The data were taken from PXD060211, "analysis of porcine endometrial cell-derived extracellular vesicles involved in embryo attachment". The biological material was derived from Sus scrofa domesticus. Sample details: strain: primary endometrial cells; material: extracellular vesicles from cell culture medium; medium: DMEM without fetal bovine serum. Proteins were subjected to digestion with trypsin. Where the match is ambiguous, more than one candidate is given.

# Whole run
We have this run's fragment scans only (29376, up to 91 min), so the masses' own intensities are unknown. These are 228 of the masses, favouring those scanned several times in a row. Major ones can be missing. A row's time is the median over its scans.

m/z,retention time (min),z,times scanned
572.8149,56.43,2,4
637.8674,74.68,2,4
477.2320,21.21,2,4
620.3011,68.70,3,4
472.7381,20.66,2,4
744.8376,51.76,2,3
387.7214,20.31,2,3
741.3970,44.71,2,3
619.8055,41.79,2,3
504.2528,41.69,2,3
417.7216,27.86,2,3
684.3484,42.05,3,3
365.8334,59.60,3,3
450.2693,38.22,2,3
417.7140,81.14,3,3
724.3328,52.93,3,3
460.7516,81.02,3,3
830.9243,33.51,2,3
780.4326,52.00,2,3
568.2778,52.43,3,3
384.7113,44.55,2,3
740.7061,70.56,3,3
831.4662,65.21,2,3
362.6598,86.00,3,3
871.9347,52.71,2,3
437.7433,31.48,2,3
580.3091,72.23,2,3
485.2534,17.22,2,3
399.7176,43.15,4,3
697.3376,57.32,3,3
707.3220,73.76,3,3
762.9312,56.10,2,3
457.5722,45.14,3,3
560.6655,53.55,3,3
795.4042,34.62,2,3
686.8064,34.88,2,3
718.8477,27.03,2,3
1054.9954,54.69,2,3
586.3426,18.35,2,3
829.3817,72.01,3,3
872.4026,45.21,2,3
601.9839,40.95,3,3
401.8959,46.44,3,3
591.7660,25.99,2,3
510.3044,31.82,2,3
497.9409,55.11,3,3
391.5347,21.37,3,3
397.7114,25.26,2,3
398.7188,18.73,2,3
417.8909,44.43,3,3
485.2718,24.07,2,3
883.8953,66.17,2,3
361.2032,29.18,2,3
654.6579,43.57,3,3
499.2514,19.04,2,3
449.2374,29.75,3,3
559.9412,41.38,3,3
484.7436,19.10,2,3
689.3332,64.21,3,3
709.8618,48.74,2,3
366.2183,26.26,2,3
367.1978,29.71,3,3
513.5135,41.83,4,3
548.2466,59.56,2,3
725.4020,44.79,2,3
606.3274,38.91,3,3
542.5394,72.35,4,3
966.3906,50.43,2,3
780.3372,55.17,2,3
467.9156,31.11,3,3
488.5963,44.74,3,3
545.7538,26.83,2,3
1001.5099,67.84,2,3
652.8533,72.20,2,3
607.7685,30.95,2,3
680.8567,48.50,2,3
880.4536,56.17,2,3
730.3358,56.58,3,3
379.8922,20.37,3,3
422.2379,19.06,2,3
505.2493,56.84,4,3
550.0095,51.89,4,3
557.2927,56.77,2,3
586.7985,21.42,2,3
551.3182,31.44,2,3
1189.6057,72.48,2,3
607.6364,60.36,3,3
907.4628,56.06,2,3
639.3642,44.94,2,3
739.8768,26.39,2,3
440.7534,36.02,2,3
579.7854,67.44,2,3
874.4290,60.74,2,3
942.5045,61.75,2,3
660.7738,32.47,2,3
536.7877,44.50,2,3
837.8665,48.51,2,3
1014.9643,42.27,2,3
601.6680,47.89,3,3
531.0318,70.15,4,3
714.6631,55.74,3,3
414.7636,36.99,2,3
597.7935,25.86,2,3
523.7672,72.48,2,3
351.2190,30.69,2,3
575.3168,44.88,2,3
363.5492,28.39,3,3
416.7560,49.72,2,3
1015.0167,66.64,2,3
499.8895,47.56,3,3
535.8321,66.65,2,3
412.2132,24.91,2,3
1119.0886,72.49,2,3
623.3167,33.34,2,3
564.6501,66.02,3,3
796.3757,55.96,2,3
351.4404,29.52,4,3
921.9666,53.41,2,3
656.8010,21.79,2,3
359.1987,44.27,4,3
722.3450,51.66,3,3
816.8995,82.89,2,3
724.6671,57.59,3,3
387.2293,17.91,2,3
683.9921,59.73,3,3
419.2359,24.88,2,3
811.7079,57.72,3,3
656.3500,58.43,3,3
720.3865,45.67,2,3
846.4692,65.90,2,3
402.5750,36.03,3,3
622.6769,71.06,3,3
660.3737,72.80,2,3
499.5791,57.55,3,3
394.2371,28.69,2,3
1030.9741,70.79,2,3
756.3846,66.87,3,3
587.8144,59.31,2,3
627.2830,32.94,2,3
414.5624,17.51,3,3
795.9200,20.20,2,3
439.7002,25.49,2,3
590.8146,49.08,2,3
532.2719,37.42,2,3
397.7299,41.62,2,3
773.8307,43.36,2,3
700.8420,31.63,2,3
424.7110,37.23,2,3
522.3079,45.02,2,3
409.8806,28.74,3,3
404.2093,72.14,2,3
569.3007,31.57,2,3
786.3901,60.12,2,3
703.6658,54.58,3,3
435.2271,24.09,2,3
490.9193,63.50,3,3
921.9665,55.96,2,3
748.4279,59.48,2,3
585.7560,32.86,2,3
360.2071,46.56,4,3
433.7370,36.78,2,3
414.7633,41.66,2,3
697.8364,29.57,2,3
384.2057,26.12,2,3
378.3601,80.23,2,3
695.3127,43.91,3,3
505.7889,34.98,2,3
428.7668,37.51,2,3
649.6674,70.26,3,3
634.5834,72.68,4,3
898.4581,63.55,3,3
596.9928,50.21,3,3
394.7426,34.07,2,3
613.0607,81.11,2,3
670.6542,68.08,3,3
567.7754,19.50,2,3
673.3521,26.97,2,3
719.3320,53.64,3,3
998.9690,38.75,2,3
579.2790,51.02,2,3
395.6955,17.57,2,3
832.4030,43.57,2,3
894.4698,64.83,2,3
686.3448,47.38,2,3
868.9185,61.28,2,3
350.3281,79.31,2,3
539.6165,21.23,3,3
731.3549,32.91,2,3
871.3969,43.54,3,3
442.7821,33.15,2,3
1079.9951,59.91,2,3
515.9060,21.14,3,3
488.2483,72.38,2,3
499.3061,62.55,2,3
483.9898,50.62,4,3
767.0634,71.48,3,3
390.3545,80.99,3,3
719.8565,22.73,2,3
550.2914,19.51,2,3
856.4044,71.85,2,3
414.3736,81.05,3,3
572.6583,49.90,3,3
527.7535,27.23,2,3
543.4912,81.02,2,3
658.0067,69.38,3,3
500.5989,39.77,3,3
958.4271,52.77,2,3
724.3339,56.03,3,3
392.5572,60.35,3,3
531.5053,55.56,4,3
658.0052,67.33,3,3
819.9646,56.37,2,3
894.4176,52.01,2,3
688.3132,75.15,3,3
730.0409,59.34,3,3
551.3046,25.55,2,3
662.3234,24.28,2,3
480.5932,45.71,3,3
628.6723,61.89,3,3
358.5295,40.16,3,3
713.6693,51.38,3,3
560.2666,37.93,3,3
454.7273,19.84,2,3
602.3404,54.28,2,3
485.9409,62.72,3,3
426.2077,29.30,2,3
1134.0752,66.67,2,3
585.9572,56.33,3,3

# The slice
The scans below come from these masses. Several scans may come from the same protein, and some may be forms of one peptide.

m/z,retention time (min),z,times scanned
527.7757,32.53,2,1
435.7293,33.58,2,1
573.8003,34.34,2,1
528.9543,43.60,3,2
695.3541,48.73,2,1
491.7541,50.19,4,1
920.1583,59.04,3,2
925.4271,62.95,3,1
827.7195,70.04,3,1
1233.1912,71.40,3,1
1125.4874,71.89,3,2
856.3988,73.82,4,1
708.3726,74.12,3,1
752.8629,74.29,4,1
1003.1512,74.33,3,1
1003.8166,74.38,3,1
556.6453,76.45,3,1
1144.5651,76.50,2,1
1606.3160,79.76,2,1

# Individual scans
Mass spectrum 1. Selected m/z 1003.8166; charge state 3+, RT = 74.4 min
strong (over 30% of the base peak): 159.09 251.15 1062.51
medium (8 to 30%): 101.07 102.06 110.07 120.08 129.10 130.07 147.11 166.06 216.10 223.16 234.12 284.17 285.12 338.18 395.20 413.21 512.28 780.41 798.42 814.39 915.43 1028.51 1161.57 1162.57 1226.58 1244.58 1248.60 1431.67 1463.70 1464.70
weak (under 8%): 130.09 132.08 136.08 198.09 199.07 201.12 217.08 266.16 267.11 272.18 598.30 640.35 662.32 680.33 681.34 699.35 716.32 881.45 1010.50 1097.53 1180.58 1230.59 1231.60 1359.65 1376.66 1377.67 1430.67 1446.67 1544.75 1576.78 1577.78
Rank 1: LHSM[+15.9949]LTVTESEWLSQSVFTC[+71.0371]QVEHK as its M+3 isotope
Chance of being right: 90%
Not ruled out: none
Peak labels: 159.09 is imm(W), 251.15 is b2, 1062.51 is y8, 1244.58 is b11, 1464.70 is y12 M+1, 1248.60 is y10, 110.07 is imm(H), 915.43 is y7, 1463.70 is y12, 284.17 is y2, 120.08 is imm(F), 1162.57 is y9 M+1, 798.42 is b7, 129.10 is y1-H2O, 814.39 is y6, 1161.57 is y9, 1226.58 is b11-H2O, 780.41 is b7-H2O, 413.21 is y3, 223.16 is a2, 1431.67 is b12 M+1, 147.11 is y1, 395.20 is y3-H2O, 101.07 is imm(Q), 216.10 is int(SQ), 1028.51 is b9, 102.06 is imm(E), 512.28 is y4, 338.18 is b3, 1577.78 is y13 M+1, 1430.67 is b12, 266.16 is y2-H2O, 199.07 is int(ES-H2O), 598.30 is b5, 217.08 is int(ES), 1180.58 is b11-CH4SO, 201.12 is int(TV), 1377.67 is y11 M+1, 699.35 is b6, 640.35 is y5, 1097.53 is b10-H2O, 130.09 is y1-NH3, 881.45 is b8-H2O, 1231.60 is y10-H2O M+1, 1376.66 is y11, 681.34 is b6-H2O, 1230.59 is y10-H2O, 1446.67 is y12-NH3, 1010.50 is b9-H2O, 1576.78 is y13, 267.11 is int(EH), 198.09 is int(SQ-H2O)

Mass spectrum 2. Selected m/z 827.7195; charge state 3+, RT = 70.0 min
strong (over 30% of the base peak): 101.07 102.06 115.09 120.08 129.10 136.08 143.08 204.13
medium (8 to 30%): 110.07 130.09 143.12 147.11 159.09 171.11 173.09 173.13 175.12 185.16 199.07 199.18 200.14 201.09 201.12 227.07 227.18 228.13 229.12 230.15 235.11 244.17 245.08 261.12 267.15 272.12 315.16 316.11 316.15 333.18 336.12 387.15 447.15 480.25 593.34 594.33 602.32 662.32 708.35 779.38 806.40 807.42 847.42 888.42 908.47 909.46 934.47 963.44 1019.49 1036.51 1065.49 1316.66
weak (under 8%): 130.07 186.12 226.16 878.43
Rank 1: AAEDYGVTKTDM(ox)FQTVDLFEGK
Chance of being right: 99%
Not ruled out: none
Peak labels: 129.10 is y1-H2O, 120.08 is imm(F), 136.08 is imm(Y), 143.08 is b2, 115.09 is a2, 204.13 is y2, 102.06 is imm(E), 101.07 is imm(Q), 147.11 is y1, 908.47 is y8, 480.25 is y4, 230.15 is int(TK), 708.35 is y6, 315.16 is y3-H2O, 333.18 is y3, 807.42 is y7, 130.09 is y1-NH3, 201.12 is int(VT), 201.09 is int(AE), 245.08 is int(ED), 387.15 is b4, 272.12 is b3, 316.11 is int(AED), 229.12 is int(DL), 227.07 is int(ED-H2O), 316.15 is y3-NH3, 173.09 is int(AE-CO), 336.12 is int(DYG), 173.13 is int(VT-CO), 888.42 is y15^2, 186.12 is y2-H2O

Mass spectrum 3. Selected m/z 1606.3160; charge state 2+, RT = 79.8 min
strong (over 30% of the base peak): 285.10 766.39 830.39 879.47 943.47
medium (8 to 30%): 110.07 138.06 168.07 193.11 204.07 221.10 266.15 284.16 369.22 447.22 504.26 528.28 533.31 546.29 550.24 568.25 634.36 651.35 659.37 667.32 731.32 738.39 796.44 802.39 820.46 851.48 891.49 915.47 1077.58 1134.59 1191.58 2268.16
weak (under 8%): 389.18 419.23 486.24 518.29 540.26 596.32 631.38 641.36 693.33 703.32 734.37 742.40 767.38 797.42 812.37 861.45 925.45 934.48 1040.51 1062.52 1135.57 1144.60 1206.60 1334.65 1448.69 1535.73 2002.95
Rank 1: HM[+15.9949]PSVYVLPPAPEELSLQEWASVTC[+71.0371]LVK as its M+1 isotope
Chance of being right: 85%
Not ruled out: none
Peak labels: 285.10 is b2, 943.47 is b8, 879.47 is b8-CH4SO, 830.39 is b7, 766.39 is b7-CH4SO, 2268.16 is y20, 110.07 is imm(H), 221.10 is b2-CH4SO, 731.32 is b6, 546.29 is int(PSVYV), 568.25 is b5, 667.32 is b6-CH4SO, 266.15 is int(PPA), 820.46 is y7, 634.36 is y5, 915.47 is a8, 447.22 is int(PSVY), 284.16 is int(PSV), 659.37 is int(PSVYVL), 1134.59 is y20^2, 533.31 is y4, 802.39 is a7, 504.26 is b5-CH4SO, 1077.58 is y9, 891.49 is y8, 550.24 is b5-H2O, 812.37 is b7-H2O, 540.26 is a5, 389.18 is int(TC[+71.0371]L)

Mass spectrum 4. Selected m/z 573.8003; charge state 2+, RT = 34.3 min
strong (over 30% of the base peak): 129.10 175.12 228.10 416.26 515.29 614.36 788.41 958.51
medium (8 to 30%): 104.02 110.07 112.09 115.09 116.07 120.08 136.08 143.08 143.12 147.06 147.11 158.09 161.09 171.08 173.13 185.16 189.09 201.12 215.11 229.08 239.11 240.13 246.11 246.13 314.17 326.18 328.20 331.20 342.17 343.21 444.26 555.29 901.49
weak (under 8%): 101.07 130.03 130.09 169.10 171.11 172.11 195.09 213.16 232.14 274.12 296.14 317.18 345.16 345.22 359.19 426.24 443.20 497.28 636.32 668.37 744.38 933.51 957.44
Rank 1: STGLC[+71.0371]VATPAR
Chance of being right: 90%
Not ruled out: none
Peak labels: 788.41 is y7, 515.29 is y5, 175.12 is y1, 614.36 is y6, 228.10 is b3-H2O, 958.51 is y9, 246.11 is b3, 343.21 is y3, 171.08 is b2-H2O, 326.18 is y3-NH3, 189.09 is b2, 444.26 is y4, 158.09 is y1-NH3, 161.09 is a2, 143.12 is int(GL-CO), 331.20 is a4, 112.09 is imm(R-NH3), 901.49 is y8, 345.16 is int(GLC[+71.0371]), 274.12 is int(C[+71.0371]V), 169.10 is int(PA), 497.28 is y5-H2O, 171.11 is int(GL), 359.19 is b4, 426.24 is y4-H2O

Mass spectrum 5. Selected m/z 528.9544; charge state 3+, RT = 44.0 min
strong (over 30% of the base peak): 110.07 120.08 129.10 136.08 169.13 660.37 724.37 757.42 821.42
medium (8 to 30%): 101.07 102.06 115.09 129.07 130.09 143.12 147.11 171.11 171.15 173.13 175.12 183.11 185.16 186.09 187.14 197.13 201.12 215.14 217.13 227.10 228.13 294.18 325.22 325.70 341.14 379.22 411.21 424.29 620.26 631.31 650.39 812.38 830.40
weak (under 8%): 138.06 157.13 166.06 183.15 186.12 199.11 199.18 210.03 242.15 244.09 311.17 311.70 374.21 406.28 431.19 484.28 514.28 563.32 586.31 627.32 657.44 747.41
Rank 1: PVKVPENPPSM(ox)VFK
Chance of being right: 99%
Not ruled out: none
Peak labels: 129.10 is y1-H2O, 120.08 is imm(F), 724.37 is y6, 169.13 is a2, 757.42 is y7-CH4SO, 821.42 is y7, 660.37 is y6-CH4SO, 147.11 is y1, 411.21 is y7^2, 130.09 is y1-NH3, 424.29 is b4, 197.13 is b2, 650.39 is b6, 102.06 is imm(E), 341.14 is int(PEN), 379.22 is y7-CH4SO^2, 325.22 is b3, 294.18 is y2, 325.70 is b6^2, 374.21 is b7-NH3^2, 514.28 is b10-H2O^2, 406.28 is b4-H2O, 747.41 is b7-NH3, 627.32 is y5, 563.32 is y5-CH4SO

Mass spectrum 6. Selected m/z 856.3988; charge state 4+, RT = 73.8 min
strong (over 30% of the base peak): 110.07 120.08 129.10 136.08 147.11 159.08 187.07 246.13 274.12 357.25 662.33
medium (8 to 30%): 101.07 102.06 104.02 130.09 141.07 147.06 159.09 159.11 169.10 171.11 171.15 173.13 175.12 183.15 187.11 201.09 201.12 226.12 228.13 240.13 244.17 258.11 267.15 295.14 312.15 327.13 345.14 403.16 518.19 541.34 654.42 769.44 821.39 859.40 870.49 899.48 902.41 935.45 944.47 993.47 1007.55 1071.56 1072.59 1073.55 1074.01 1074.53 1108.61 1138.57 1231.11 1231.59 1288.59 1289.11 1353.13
Rank 1: GEASVC[+71.0371]VEDWESGDRFTC[+71.0371]TVTHTDLPSPLK as its M+1 isotope
Chance of being right: 90%
Not ruled out: none
Peak labels: 120.08 is imm(F), 129.10 is y1-H2O, 187.07 is b2, 110.07 is imm(H), 246.13 is int(VC[+71.0371]-CO), 147.11 is y1, 159.08 is a2, 274.12 is int(VC[+71.0371]), 357.25 is y3, 130.09 is y1-NH3, 327.13 is b4-H2O, 258.11 is b3, 654.42 is y6, 159.11 is int(SV-CO), 1073.55 is y19^2, 102.06 is imm(E), 541.34 is y5, 159.09 is imm(W), 1007.55 is y9, 1353.13 is y23^2, 870.49 is y8, 1108.61 is y10, 201.12 is int(TV), 993.47 is y25^3, 169.10 is int(SV-H2O), 345.14 is b4, 1231.11 is y21^2, 173.13 is int(TV-CO), 1288.59 is y22^2, 902.41 is y23^3, 518.19 is int(C[+71.0371]VED), 201.09 is int(EA), 859.40 is y22^3, 403.16 is int(C[+71.0371]VE), 769.44 is y7, 187.11 is int(SV), 935.45 is y24^3

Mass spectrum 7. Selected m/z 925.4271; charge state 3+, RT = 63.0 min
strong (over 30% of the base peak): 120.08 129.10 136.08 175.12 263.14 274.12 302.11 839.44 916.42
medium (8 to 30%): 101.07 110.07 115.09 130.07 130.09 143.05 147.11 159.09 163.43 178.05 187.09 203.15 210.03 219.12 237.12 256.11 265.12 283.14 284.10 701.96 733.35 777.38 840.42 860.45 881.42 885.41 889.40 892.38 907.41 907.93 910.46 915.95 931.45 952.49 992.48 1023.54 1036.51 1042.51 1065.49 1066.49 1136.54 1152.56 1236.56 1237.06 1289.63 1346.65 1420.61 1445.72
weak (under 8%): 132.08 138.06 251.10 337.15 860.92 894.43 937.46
Rank 1: DWSDGETYTC[+71.0371]VVGHEALPHTVTER as its M+1 isotope
Chance of being right: 75%
Not ruled out: none
Peak labels: 274.12 is a2, 839.44 is y7, 136.08 is imm(Y), 302.11 is b2, 175.12 is y1, 1346.65 is y12, 1042.51 is y18^2, 1237.06 is y22^2 M+1, 110.07 is imm(H), 1023.54 is y9, 284.10 is b2-H2O, 159.09 is imm(W), 1236.56 is y22^2, 1289.63 is y11, 1445.72 is y13, 910.46 is y16^2

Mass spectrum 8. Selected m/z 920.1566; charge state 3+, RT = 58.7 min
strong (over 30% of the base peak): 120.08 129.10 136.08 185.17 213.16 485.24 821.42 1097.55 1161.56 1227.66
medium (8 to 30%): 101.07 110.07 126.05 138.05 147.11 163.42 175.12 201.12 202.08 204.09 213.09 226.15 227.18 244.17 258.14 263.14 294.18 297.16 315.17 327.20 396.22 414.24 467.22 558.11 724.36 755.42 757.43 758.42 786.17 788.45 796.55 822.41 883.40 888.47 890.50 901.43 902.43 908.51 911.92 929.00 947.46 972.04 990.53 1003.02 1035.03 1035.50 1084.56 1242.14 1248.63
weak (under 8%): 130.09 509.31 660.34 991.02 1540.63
Rank 1: LVNSLYPDGSKPVKVPENPPSM(ox)VFK
Chance of being right: 40%
Not ruled out: none
Peak labels: 129.10 is y1-H2O, 1161.56 is y10, 185.17 is a2, 136.08 is imm(Y), 821.42 is y7, 485.24 is int(PDGSK), 120.08 is imm(F), 213.16 is b2, 315.17 is int(NSL), 396.22 is b4-H2O, 327.20 is b3, 147.11 is y1, 1035.03 is y19^2, 414.24 is b4, 297.16 is int(NSL-H2O), 724.36 is y6, 929.00 is y17^2, 294.18 is y2, 509.31 is b5-H2O, 130.09 is y1-NH3

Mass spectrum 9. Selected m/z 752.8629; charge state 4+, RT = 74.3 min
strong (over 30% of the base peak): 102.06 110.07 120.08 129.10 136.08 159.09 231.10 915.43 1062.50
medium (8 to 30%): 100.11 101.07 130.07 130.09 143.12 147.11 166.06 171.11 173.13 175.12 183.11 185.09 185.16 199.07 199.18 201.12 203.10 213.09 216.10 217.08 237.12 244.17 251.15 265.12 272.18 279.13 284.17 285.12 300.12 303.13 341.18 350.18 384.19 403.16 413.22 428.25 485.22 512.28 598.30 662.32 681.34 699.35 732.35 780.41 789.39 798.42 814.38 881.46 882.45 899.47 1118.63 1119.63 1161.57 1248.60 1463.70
Rank 1: LHSM[+15.9949]LTVTESEWLSQSVFTC[+71.0371]QVEHK as its M+2 isotope
Chance of being right: 90%
Not ruled out: none
Peak labels: 129.10 is y1-H2O, 159.09 is imm(W), 120.08 is imm(F), 110.07 is imm(H), 1062.50 is y8, 915.43 is y7, 102.06 is imm(E), 231.10 is int(TE), 1248.60 is y10, 216.10 is int(SQ), 251.15 is b2, 681.34 is b6-H2O, 101.07 is imm(Q), 798.42 is b7, 147.11 is y1, 201.12 is int(TV), 699.35 is b6, 284.17 is y2, 814.38 is y6, 1463.70 is y12, 199.07 is int(ES-H2O), 732.35 is y12^2, 881.46 is b8-H2O, 780.41 is b7-H2O, 1161.57 is y9, 173.13 is int(TV-CO), 203.10 is int(TE-CO), 413.22 is y3, 403.16 is int(SEW), 130.09 is y1-NH3, 217.08 is int(ES), 485.22 is b4, 598.30 is b5, 213.09 is int(TE-H2O), 512.28 is y4, 183.11 is int(TV-H2O), 350.18 is b6^2, 341.18 is b6-H2O^2, 899.47 is b8

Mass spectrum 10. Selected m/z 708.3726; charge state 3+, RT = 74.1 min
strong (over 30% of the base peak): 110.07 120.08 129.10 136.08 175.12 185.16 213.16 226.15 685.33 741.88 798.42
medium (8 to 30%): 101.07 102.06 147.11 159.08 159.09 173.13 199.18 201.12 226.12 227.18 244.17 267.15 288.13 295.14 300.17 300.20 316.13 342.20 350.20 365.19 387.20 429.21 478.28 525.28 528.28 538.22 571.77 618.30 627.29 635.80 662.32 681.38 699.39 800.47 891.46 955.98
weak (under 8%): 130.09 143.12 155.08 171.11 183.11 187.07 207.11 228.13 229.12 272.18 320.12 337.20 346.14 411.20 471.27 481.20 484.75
Rank 1: LVEWIIVQC[+71.0371]GPDVGRPDR
Chance of being right: 90%
Not ruled out: none
Peak labels: 185.16 is a2, 741.88 is y13^2, 213.16 is b2, 175.12 is y1, 685.33 is y12^2, 798.42 is y14^2, 955.98 is y16^2, 891.46 is y15^2, 699.39 is y6, 342.20 is b3, 159.09 is imm(W), 635.80 is y11^2, 681.38 is y6-H2O, 350.20 is y6^2, 101.07 is imm(Q), 571.77 is y10^2, 387.20 is y3, 627.29 is y11-NH3^2, 528.28 is b4, 429.21 is int(EWI), 102.06 is imm(E), 525.28 is int(PDVGR), 484.75 is y9^2, 411.20 is int(EWI-H2O)

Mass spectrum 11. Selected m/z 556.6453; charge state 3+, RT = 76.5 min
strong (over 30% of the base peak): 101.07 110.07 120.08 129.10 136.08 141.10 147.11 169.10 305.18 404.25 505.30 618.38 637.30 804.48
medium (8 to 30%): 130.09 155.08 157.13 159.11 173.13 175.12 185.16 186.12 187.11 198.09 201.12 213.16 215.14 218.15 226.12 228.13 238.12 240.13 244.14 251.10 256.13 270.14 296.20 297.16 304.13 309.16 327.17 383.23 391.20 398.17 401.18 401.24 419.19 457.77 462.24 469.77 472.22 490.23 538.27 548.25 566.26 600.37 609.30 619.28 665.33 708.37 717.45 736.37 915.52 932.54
Rank 1: APASYFVQSVLTVSAK
Chance of being right: 90%
Not ruled out: none
Peak labels: 618.38 is y6, 120.08 is imm(F), 305.18 is y3, 505.30 is y5, 129.10 is y1-H2O, 637.30 is b6, 804.48 is y8, 101.07 is imm(Q), 169.10 is b2, 147.11 is y1, 404.25 is y4, 136.08 is imm(Y), 141.10 is a2, 256.13 is int(PAS), 566.26 is int(PASYF), 717.45 is y7, 159.11 is int(SV-CO), 218.15 is y2, 736.37 is b7, 609.30 is a6, 490.23 is b5, 238.12 is int(PAS-H2O), 215.14 is int(LT), 201.12 is y2-NH3, 187.11 is int(SV), 619.28 is b6-H2O, 130.09 is y1-NH3, 240.13 is b3, 419.19 is int(PASY), 398.17 is int(SYF), 472.22 is b5-H2O, 462.24 is a5, 457.77 is y9-H2O^2, 932.54 is y9, 401.24 is int(SVLT), 915.52 is y9-NH3, 213.16 is int(VL), 309.16 is b4-H2O, 327.17 is b4, 185.16 is int(VL-CO), 228.13 is int(VQ), 665.33 is int(PASYFV), 251.10 is int(SY), 708.37 is a7, 600.37 is y6-H2O

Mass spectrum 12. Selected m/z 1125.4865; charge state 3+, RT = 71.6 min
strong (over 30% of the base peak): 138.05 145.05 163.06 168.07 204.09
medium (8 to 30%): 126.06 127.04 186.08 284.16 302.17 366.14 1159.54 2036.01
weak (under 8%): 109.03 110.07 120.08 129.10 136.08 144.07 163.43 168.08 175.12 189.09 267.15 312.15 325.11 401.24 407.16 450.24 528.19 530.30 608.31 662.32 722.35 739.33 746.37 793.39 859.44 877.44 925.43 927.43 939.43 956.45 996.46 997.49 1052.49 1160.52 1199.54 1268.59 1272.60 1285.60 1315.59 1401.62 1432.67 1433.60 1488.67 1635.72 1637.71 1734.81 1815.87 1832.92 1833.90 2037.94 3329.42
Rank 1: TSIVFSEIYAN(HexNAc2Hex7)GTFGAR as its M+1 isotope
Chance of being right: 90%
Not ruled out: none
Peak labels: 204.09 is oxonium HexNAc, 138.05 is oxonium HexNAc fragment, 168.07 is oxonium HexNAc-2H2O, 186.08 is oxonium HexNAc-H2O, 366.14 is oxonium HexHexNAc, 284.16 is b3-H2O, 2036.01 is Y1, 302.17 is b3, 1832.92 is Y0, 608.31 is y6, 401.24 is b4, 175.12 is y1, 144.07 is oxonium HexNAc fragment, 746.37 is b7-H2O, 120.08 is imm(F), 939.43 is y9-NH3, 956.45 is y9, 1285.60 is y12, 1268.59 is y12-NH3, 793.39 is y8, 530.30 is b5-H2O, 450.24 is y4, 1432.67 is y13, 189.09 is b2, 528.19 is oxonium Hex2HexNAc, 136.08 is imm(Y), 722.35 is y7, 267.15 is y5-H2O^2

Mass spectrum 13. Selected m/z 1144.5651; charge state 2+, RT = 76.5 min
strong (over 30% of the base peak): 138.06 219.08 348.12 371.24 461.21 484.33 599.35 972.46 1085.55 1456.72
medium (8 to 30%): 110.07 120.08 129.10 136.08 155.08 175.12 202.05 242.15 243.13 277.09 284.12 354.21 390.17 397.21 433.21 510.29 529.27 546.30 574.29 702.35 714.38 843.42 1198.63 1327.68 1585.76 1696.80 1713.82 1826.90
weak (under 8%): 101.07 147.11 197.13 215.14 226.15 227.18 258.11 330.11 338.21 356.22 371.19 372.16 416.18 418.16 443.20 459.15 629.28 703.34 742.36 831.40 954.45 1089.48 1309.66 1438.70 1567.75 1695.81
Rank 1: AM(ox)ELLQEEELIEEDDIPVR as its M+1 isotope
Chance of being right: 90%
Not ruled out: none
Peak labels: 371.24 is y3, 348.12 is b3, 484.33 is y4, 461.21 is b4, 972.46 is y8, 219.08 is b2, 1085.55 is y9, 599.35 is y5, 1456.72 is y12, 175.12 is y1, 1585.76 is y13, 1198.63 is y10, 843.42 is y7, 1327.68 is y11, 390.17 is int(M(ox)EL), 277.09 is int(M(ox)E), 1713.82 is y14, 714.38 is y6, 284.12 is b3-CH4SO, 433.21 is a4, 397.21 is b4-CH4SO, 574.29 is b5, 1696.80 is y14-NH3, 1826.90 is y15, 354.21 is y3-NH3, 546.30 is a5, 243.13 is int(EL), 155.08 is b2-CH4SO, 242.15 is int(LQ), 510.29 is b5-CH4SO, 702.35 is b6, 1567.75 is y13-H2O, 1695.81 is y14-H2O, 215.14 is int(EL-CO), 197.13 is int(PV), 101.07 is imm(Q), 954.45 is y8-H2O, 258.11 is int(QE), 1089.48 is b9, 371.19 is int(LQE), 330.11 is b3-H2O, 831.40 is b7, 338.21 is int(ELL-H2O), 372.16 is int(M(ox)EL-H2O), 356.22 is int(ELL), 1438.70 is y12-H2O, 1309.66 is y11-H2O, 443.20 is b4-H2O, 227.18 is int(LL)

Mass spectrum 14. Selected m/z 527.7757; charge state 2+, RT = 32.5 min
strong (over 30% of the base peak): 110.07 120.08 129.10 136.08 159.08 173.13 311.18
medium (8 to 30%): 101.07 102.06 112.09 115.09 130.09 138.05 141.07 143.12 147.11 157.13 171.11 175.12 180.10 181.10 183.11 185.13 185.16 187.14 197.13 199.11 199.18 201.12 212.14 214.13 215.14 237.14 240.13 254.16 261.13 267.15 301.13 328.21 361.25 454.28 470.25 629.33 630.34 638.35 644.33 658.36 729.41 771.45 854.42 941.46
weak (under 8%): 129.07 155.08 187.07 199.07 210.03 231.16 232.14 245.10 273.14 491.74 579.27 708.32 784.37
Rank 1: LSSENYTLK
Chance of being right: 99%
Not ruled out: none
Peak labels: 136.08 is imm(Y), 129.10 is y1-H2O, 173.13 is a2, 147.11 is y1, 941.46 is y8, 102.06 is imm(E), 854.42 is y7, 201.12 is b2, 130.09 is y1-NH3, 183.11 is b2-H2O, 361.25 is y3, 638.35 is y5

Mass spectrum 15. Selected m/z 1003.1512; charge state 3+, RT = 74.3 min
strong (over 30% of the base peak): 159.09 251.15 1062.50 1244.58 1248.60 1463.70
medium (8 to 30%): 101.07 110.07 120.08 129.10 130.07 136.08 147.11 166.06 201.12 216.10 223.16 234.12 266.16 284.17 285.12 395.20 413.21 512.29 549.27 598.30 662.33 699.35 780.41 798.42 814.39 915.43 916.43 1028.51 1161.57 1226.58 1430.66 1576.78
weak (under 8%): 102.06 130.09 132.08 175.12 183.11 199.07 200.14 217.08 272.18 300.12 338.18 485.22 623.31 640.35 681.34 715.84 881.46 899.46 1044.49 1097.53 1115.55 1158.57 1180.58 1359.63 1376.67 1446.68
Rank 1: LHSM[+15.9949]LTVTESEWLSQSVFTC[+71.0371]QVEHK as its M+1 isotope
Chance of being right: 90%
Not ruled out: none
Peak labels: 159.09 is imm(W), 1062.50 is y8, 251.15 is b2, 1244.58 is b11, 1463.70 is y12, 1248.60 is y10, 120.08 is imm(F), 110.07 is imm(H), 915.43 is y7, 129.10 is y1-H2O, 814.39 is y6, 284.17 is y2, 1161.57 is y9, 798.42 is b7, 1226.58 is b11-H2O, 780.41 is b7-H2O, 216.10 is int(SQ), 101.07 is imm(Q), 413.21 is y3, 147.11 is y1, 1028.51 is b9, 1430.66 is b12, 699.35 is b6, 223.16 is a2, 201.12 is int(TV), 512.29 is y4, 266.16 is y2-H2O, 1576.78 is y13, 549.27 is b10-H2O^2, 598.30 is b5, 395.20 is y3-H2O, 1359.63 is y11-NH3, 338.18 is b3, 102.06 is imm(E), 899.46 is b8, 640.35 is y5, 1376.67 is y11, 715.84 is b12^2, 681.34 is b6-H2O, 199.07 is int(ES-H2O), 1097.53 is b10-H2O, 1044.49 is y8-H2O, 1446.68 is y12-NH3, 217.08 is int(ES), 130.09 is y1-NH3, 1115.55 is b10, 485.22 is b4, 183.11 is int(TV-H2O), 881.46 is b8-H2O, 623.31 is y5-NH3

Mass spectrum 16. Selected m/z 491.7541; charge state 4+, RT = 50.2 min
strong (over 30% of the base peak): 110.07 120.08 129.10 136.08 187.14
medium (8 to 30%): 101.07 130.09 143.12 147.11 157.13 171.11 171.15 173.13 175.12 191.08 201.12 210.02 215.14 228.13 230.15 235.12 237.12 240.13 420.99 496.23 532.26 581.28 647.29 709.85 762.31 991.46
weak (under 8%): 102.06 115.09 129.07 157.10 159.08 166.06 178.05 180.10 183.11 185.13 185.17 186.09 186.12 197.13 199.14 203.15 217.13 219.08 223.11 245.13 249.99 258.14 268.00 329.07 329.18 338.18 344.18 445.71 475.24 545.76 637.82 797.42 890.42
Rank 1: TLM(ox)ALGSLAVTKN(deam)DGHYR
Chance of being right: 99%
Not ruled out: none
Peak labels: 187.14 is a2, 110.07 is imm(H), 136.08 is imm(Y), 762.31 is y6, 175.12 is y1, 647.29 is y5, 991.46 is y8, 709.85 is y13^2, 240.13 is int(LGS-H2O), 532.26 is y4, 581.28 is y10^2, 496.23 is y8^2, 215.14 is b2, 890.42 is y7, 445.71 is y7^2, 258.14 is int(LGS), 338.18 is y2, 545.76 is y9^2, 197.13 is b2-H2O, 475.24 is y3, 329.18 is int(ALGS), 637.82 is y11^2

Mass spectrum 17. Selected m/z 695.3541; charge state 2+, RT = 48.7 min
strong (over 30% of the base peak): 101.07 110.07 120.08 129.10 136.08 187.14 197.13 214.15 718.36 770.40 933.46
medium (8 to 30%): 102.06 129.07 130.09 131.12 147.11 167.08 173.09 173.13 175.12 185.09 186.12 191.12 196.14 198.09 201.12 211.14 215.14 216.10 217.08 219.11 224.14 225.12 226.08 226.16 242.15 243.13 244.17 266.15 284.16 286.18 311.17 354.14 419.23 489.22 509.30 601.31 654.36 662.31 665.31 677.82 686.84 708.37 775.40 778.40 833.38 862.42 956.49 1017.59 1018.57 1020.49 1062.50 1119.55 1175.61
Rank 1: QIQNQLEEM(ox)LK
Chance of being right: 99%
Not ruled out: none
Peak labels: 129.10 is y1-H2O, 101.07 is a1, 214.15 is a2, 147.11 is y1, 686.84 is p-NH3^2, 242.15 is b2, 102.06 is imm(E), 708.37 is b6-NH3, 665.31 is y5, 778.40 is y6, 225.12 is b2-NH3, 601.31 is y5-CH4SO, 130.09 is y1-NH3, 224.14 is b2-H2O, 1020.49 is y8

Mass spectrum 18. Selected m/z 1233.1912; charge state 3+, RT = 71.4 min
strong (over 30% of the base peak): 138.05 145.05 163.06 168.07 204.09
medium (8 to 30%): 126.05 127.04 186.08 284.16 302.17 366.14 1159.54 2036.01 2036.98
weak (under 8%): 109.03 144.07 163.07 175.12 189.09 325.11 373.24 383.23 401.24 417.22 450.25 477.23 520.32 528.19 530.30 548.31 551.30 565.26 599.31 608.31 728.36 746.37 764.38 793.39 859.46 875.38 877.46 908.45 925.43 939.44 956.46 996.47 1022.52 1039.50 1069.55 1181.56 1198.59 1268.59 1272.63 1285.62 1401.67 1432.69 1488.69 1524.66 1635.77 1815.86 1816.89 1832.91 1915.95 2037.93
Rank 1: TSIVFSEIYAN(HexNAc2Hex9)GTFGAR
Chance of being right: 90%
Not ruled out: none
Peak labels: 204.09 is oxonium HexNAc, 138.05 is oxonium HexNAc fragment, 168.07 is oxonium HexNAc-2H2O, 186.08 is oxonium HexNAc-H2O, 366.14 is oxonium HexHexNAc, 2036.01 is Y1, 284.16 is b3-H2O, 302.17 is b3, 608.31 is y6, 1832.91 is Y0, 401.24 is b4, 144.07 is oxonium HexNAc fragment, 956.46 is y9, 450.25 is y4, 746.37 is b7-H2O, 175.12 is y1, 528.19 is oxonium Hex2HexNAc, 1285.62 is y12, 530.30 is b5-H2O, 551.30 is y5, 764.38 is b7, 793.39 is y8, 859.46 is b8-H2O, 1432.69 is y13, 548.31 is b5, 877.46 is b8, 189.09 is b2, 520.32 is a5, 1022.52 is b9-H2O, 1198.59 is y11, 1268.59 is y12-NH3, 939.44 is y9-NH3, 1181.56 is y11-NH3, 373.24 is a4, 1069.55 is y10, 383.23 is b4-H2O, 477.23 is int(FSEI)

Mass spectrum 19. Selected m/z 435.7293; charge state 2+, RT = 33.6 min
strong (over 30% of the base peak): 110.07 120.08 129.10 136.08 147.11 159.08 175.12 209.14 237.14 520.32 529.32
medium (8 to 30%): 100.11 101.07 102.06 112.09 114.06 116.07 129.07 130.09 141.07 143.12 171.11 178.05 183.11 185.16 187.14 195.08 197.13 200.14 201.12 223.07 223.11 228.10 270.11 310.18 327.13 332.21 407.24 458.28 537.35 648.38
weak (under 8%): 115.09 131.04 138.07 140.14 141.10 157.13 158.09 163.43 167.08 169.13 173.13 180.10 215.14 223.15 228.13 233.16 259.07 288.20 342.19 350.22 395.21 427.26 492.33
Rank 1: HVIGLQM(ox)G
Chance of being right: 98%
Not ruled out: none
Peak labels: 110.07 is imm(H), 209.14 is a2, 237.14 is b2, 520.32 is b5, 159.08 is y2-CH4SO, 407.24 is b4, 101.07 is imm(Q), 223.07 is y2, 332.21 is b3-H2O, 648.38 is b6, 350.22 is b3, 492.33 is a5

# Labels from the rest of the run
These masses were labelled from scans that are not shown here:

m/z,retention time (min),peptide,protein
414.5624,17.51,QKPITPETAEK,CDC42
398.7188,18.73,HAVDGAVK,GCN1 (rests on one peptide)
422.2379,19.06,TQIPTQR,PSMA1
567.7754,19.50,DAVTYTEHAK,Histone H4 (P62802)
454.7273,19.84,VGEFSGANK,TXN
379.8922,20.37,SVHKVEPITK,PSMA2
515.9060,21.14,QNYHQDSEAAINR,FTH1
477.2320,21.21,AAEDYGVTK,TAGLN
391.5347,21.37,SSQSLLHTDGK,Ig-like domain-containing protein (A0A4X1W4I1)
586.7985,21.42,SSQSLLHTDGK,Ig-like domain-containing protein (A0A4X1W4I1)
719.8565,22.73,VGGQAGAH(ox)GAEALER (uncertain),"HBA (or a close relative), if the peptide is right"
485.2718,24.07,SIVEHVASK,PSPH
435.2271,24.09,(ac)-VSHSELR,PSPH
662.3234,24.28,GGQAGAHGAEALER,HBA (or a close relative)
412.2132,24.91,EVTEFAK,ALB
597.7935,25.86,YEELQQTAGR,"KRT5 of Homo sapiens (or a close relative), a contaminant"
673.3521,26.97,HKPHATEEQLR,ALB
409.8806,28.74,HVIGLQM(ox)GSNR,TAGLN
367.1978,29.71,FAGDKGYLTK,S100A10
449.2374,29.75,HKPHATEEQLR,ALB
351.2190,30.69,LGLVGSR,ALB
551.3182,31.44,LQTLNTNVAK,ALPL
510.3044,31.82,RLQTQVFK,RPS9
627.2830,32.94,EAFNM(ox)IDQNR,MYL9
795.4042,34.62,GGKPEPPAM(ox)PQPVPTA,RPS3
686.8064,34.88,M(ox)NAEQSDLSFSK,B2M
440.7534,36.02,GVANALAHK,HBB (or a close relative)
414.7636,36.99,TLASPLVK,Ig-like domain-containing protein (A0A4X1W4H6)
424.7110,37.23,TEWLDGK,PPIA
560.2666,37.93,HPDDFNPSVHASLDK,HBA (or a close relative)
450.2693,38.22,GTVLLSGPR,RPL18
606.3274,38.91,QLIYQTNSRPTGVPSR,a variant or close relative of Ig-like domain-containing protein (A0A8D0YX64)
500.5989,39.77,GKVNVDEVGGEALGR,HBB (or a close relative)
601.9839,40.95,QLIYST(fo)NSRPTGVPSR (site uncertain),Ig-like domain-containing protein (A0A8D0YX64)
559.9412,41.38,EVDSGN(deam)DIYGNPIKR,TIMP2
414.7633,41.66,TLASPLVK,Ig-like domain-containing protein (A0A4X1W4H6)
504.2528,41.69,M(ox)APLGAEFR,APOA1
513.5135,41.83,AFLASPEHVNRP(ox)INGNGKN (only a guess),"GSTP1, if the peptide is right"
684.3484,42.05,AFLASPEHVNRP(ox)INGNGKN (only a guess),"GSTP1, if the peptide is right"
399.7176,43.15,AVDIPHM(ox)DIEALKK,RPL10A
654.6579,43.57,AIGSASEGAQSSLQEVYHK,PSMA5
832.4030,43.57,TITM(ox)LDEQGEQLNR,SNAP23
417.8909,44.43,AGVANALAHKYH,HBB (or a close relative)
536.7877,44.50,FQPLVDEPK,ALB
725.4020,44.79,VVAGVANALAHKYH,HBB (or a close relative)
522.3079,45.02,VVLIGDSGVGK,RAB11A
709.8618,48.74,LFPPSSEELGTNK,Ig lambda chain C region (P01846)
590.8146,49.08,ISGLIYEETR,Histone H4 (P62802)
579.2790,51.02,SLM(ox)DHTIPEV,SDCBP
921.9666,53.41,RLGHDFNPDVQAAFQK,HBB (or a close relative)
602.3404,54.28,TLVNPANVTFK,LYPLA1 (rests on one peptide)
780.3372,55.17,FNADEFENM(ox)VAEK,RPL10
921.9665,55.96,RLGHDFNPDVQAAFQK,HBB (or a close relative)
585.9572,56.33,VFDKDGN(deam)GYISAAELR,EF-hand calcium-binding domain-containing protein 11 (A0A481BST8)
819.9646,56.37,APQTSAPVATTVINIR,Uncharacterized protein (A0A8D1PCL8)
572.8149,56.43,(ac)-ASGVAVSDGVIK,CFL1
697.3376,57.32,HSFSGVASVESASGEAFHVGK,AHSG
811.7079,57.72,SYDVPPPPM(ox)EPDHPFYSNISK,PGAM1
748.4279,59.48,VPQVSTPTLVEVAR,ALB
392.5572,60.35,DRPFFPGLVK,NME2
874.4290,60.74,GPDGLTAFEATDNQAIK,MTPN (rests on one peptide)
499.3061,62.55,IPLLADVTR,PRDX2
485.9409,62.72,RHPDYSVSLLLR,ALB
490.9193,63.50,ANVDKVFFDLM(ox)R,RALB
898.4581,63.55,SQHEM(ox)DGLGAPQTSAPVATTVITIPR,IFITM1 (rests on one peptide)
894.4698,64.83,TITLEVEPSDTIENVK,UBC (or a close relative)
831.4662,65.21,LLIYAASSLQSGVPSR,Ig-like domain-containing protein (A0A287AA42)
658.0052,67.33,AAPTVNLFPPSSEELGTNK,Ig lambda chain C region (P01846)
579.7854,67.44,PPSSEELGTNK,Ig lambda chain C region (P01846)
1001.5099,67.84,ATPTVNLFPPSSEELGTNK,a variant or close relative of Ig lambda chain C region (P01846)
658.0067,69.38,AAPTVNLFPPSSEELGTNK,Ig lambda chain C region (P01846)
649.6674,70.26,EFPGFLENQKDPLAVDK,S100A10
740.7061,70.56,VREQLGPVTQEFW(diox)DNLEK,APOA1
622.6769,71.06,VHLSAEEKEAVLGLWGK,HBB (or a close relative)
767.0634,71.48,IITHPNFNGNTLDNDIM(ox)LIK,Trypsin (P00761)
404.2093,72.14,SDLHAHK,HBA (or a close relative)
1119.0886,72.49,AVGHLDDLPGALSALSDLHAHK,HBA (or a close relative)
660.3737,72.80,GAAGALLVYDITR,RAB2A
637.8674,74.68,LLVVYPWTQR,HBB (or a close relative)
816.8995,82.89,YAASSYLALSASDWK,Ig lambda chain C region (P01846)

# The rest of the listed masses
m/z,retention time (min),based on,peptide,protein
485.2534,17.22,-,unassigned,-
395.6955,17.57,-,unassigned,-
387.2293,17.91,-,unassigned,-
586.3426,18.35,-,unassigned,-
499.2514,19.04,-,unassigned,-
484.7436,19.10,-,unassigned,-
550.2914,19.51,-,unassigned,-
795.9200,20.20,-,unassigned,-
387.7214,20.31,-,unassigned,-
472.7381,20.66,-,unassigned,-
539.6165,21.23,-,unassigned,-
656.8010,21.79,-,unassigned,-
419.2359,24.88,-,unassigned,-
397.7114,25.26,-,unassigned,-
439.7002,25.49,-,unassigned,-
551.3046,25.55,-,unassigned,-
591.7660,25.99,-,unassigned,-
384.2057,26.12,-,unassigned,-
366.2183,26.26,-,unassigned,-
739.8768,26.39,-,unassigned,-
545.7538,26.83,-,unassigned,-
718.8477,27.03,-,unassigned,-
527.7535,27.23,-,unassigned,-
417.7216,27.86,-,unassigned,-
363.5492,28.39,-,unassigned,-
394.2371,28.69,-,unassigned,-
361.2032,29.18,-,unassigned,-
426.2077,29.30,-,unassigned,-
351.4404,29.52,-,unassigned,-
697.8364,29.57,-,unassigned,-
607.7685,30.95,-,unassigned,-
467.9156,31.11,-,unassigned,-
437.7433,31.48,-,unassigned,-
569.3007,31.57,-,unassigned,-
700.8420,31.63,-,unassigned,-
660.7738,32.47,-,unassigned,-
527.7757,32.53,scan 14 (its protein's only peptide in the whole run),LSSENYTLK,CTSD (rests on one peptide)
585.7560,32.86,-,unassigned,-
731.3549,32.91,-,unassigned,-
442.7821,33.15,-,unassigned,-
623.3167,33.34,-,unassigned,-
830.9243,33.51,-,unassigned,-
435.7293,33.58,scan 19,HVIGLQM(ox)G,TAGLN
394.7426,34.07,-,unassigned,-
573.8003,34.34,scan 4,STGLC[+71.0371]VATPAR,C4a anaphylatoxin (A0A8D1JAI8)
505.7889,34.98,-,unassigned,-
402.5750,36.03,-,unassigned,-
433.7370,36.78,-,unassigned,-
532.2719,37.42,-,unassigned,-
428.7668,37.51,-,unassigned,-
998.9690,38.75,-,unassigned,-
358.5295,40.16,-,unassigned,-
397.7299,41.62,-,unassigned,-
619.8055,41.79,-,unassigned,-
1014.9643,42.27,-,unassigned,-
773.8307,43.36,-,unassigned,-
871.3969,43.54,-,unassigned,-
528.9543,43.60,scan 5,PVKVPENPPSM(ox)VFK,TAGLN
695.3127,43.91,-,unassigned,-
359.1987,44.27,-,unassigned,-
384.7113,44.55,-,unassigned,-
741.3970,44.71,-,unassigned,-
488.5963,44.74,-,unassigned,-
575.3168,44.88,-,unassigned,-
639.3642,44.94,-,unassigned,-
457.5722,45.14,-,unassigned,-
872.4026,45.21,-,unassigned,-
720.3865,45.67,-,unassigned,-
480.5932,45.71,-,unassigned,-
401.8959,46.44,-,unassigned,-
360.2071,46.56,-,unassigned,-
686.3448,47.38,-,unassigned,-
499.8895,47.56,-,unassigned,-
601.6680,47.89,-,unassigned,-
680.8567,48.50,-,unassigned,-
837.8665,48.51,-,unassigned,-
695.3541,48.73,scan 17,QIQNQLEEM(ox)LK,BAIAP2
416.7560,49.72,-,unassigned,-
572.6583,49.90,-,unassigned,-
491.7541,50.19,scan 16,TLM(ox)ALGSLAVTKN(deam)DGHYR,TAGLN
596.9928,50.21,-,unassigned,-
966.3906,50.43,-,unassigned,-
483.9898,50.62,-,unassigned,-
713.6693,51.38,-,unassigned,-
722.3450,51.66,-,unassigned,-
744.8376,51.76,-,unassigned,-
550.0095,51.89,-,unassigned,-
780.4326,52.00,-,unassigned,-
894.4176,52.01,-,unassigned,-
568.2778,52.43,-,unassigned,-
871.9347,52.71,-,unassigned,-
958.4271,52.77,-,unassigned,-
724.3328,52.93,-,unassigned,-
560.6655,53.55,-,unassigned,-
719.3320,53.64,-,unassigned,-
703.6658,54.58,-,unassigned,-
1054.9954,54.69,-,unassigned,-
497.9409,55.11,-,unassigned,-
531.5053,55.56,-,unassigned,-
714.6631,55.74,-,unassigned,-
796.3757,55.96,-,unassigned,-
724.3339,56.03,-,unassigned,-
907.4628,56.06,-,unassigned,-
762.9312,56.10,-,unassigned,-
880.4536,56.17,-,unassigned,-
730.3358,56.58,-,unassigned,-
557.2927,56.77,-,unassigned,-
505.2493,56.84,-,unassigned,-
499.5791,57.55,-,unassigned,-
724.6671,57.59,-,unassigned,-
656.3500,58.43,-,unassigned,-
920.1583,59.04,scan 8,LVNSLYPDGSKPVKVPENPPSM(ox)VFK (only a guess),"TAGLN, if the peptide is right"
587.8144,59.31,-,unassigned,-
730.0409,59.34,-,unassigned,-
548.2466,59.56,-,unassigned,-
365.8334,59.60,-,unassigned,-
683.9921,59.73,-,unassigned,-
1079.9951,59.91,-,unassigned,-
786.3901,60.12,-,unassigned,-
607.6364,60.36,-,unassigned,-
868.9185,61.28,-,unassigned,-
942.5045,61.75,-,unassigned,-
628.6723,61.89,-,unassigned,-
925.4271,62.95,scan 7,DWSDGETYTC[+71.0371]VVGHEALPHTVTER as its M+1 isotope (uncertain),"Ig mu chain C region (A0A8D0WBN2), if the peptide is right"
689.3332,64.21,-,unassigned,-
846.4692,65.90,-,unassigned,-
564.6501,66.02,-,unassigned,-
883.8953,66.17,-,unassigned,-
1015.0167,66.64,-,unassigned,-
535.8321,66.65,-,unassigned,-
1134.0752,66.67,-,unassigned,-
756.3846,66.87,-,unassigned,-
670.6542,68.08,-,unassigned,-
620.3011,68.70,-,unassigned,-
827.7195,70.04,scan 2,AAEDYGVTKTDM(ox)FQTVDLFEGK,TAGLN
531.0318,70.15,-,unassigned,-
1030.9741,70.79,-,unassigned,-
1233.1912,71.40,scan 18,TSIVFSEIYAN(HexNAc2Hex9)GTFGAR,Ig mu chain C region (A0A8D0WBN2)
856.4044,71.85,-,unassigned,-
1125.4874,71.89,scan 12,TSIVFSEIYAN(HexNAc2Hex7)GTFGAR as its M+1 isotope,Ig mu chain C region (A0A8D0WBN2)
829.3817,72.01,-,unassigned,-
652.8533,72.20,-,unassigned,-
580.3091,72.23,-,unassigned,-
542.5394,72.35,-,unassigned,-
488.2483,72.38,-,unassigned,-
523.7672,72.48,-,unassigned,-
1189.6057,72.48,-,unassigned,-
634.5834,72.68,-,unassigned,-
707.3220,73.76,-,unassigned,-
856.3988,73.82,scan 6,GEASVC[+71.0371]VEDWESGDRFTC[+71.0371]TVTHTDLPSPLK as its M+1 isotope,Ig mu chain C region (A0A8D0WBN2)
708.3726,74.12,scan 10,LVEWIIVQC[+71.0371]GPDVGRPDR,TAGLN
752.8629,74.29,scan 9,LHSM[+15.9949]LTVTESEWLSQSVFTC[+71.0371]QVEHK as its M+2 isotope,Ig mu chain C region (A0A8D0WBN2)
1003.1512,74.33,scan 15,LHSM[+15.9949]LTVTESEWLSQSVFTC[+71.0371]QVEHK as its M+1 isotope,Ig mu chain C region (A0A8D0WBN2)
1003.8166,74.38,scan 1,LHSM[+15.9949]LTVTESEWLSQSVFTC[+71.0371]QVEHK as its M+3 isotope,Ig mu chain C region (A0A8D0WBN2)
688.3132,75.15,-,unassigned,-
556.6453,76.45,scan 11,APASYFVQSVLTVSAK,Ig mu chain C region (A0A8D0WBN2)
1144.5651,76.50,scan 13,AM(ox)ELLQEEELIEEDDIPVR as its M+1 isotope,C4a anaphylatoxin (A0A8D1JAI8)
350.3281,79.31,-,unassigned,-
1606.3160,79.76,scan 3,HM[+15.9949]PSVYVLPPAPEELSLQEWASVTC[+71.0371]LVK as its M+1 isotope,Ig mu chain C region (A0A8D0WBN2)
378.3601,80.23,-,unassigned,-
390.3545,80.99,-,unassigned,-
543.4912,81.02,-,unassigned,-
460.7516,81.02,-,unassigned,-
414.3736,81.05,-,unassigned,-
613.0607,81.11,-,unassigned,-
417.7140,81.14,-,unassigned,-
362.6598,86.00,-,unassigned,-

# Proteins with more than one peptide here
- Scans 1, 3, 6, 9, 11, 12, 15 and 18: 5 peptides of Ig mu chain C region (A0A8D0WBN2). These scans cover residues 364-388, 455-501, 513-540 and 576-591 of its 662 residues. Scan 7 may belong here too.
- Scans 2, 5, 10, 16 and 19: 5 peptides of Transgelin (TAGLN, A0A8D0K2G7). These scans cover residues 68-85, 114-127, 138-159, 167-184 and 211-218 of its 239 residues. Scan 8 may belong here too.
- Scans 4 and 13: 2 peptides of C4a anaphylatoxin (A0A8D1JAI8). These scans cover residues 755-773 and 814-824 of its 1791 residues.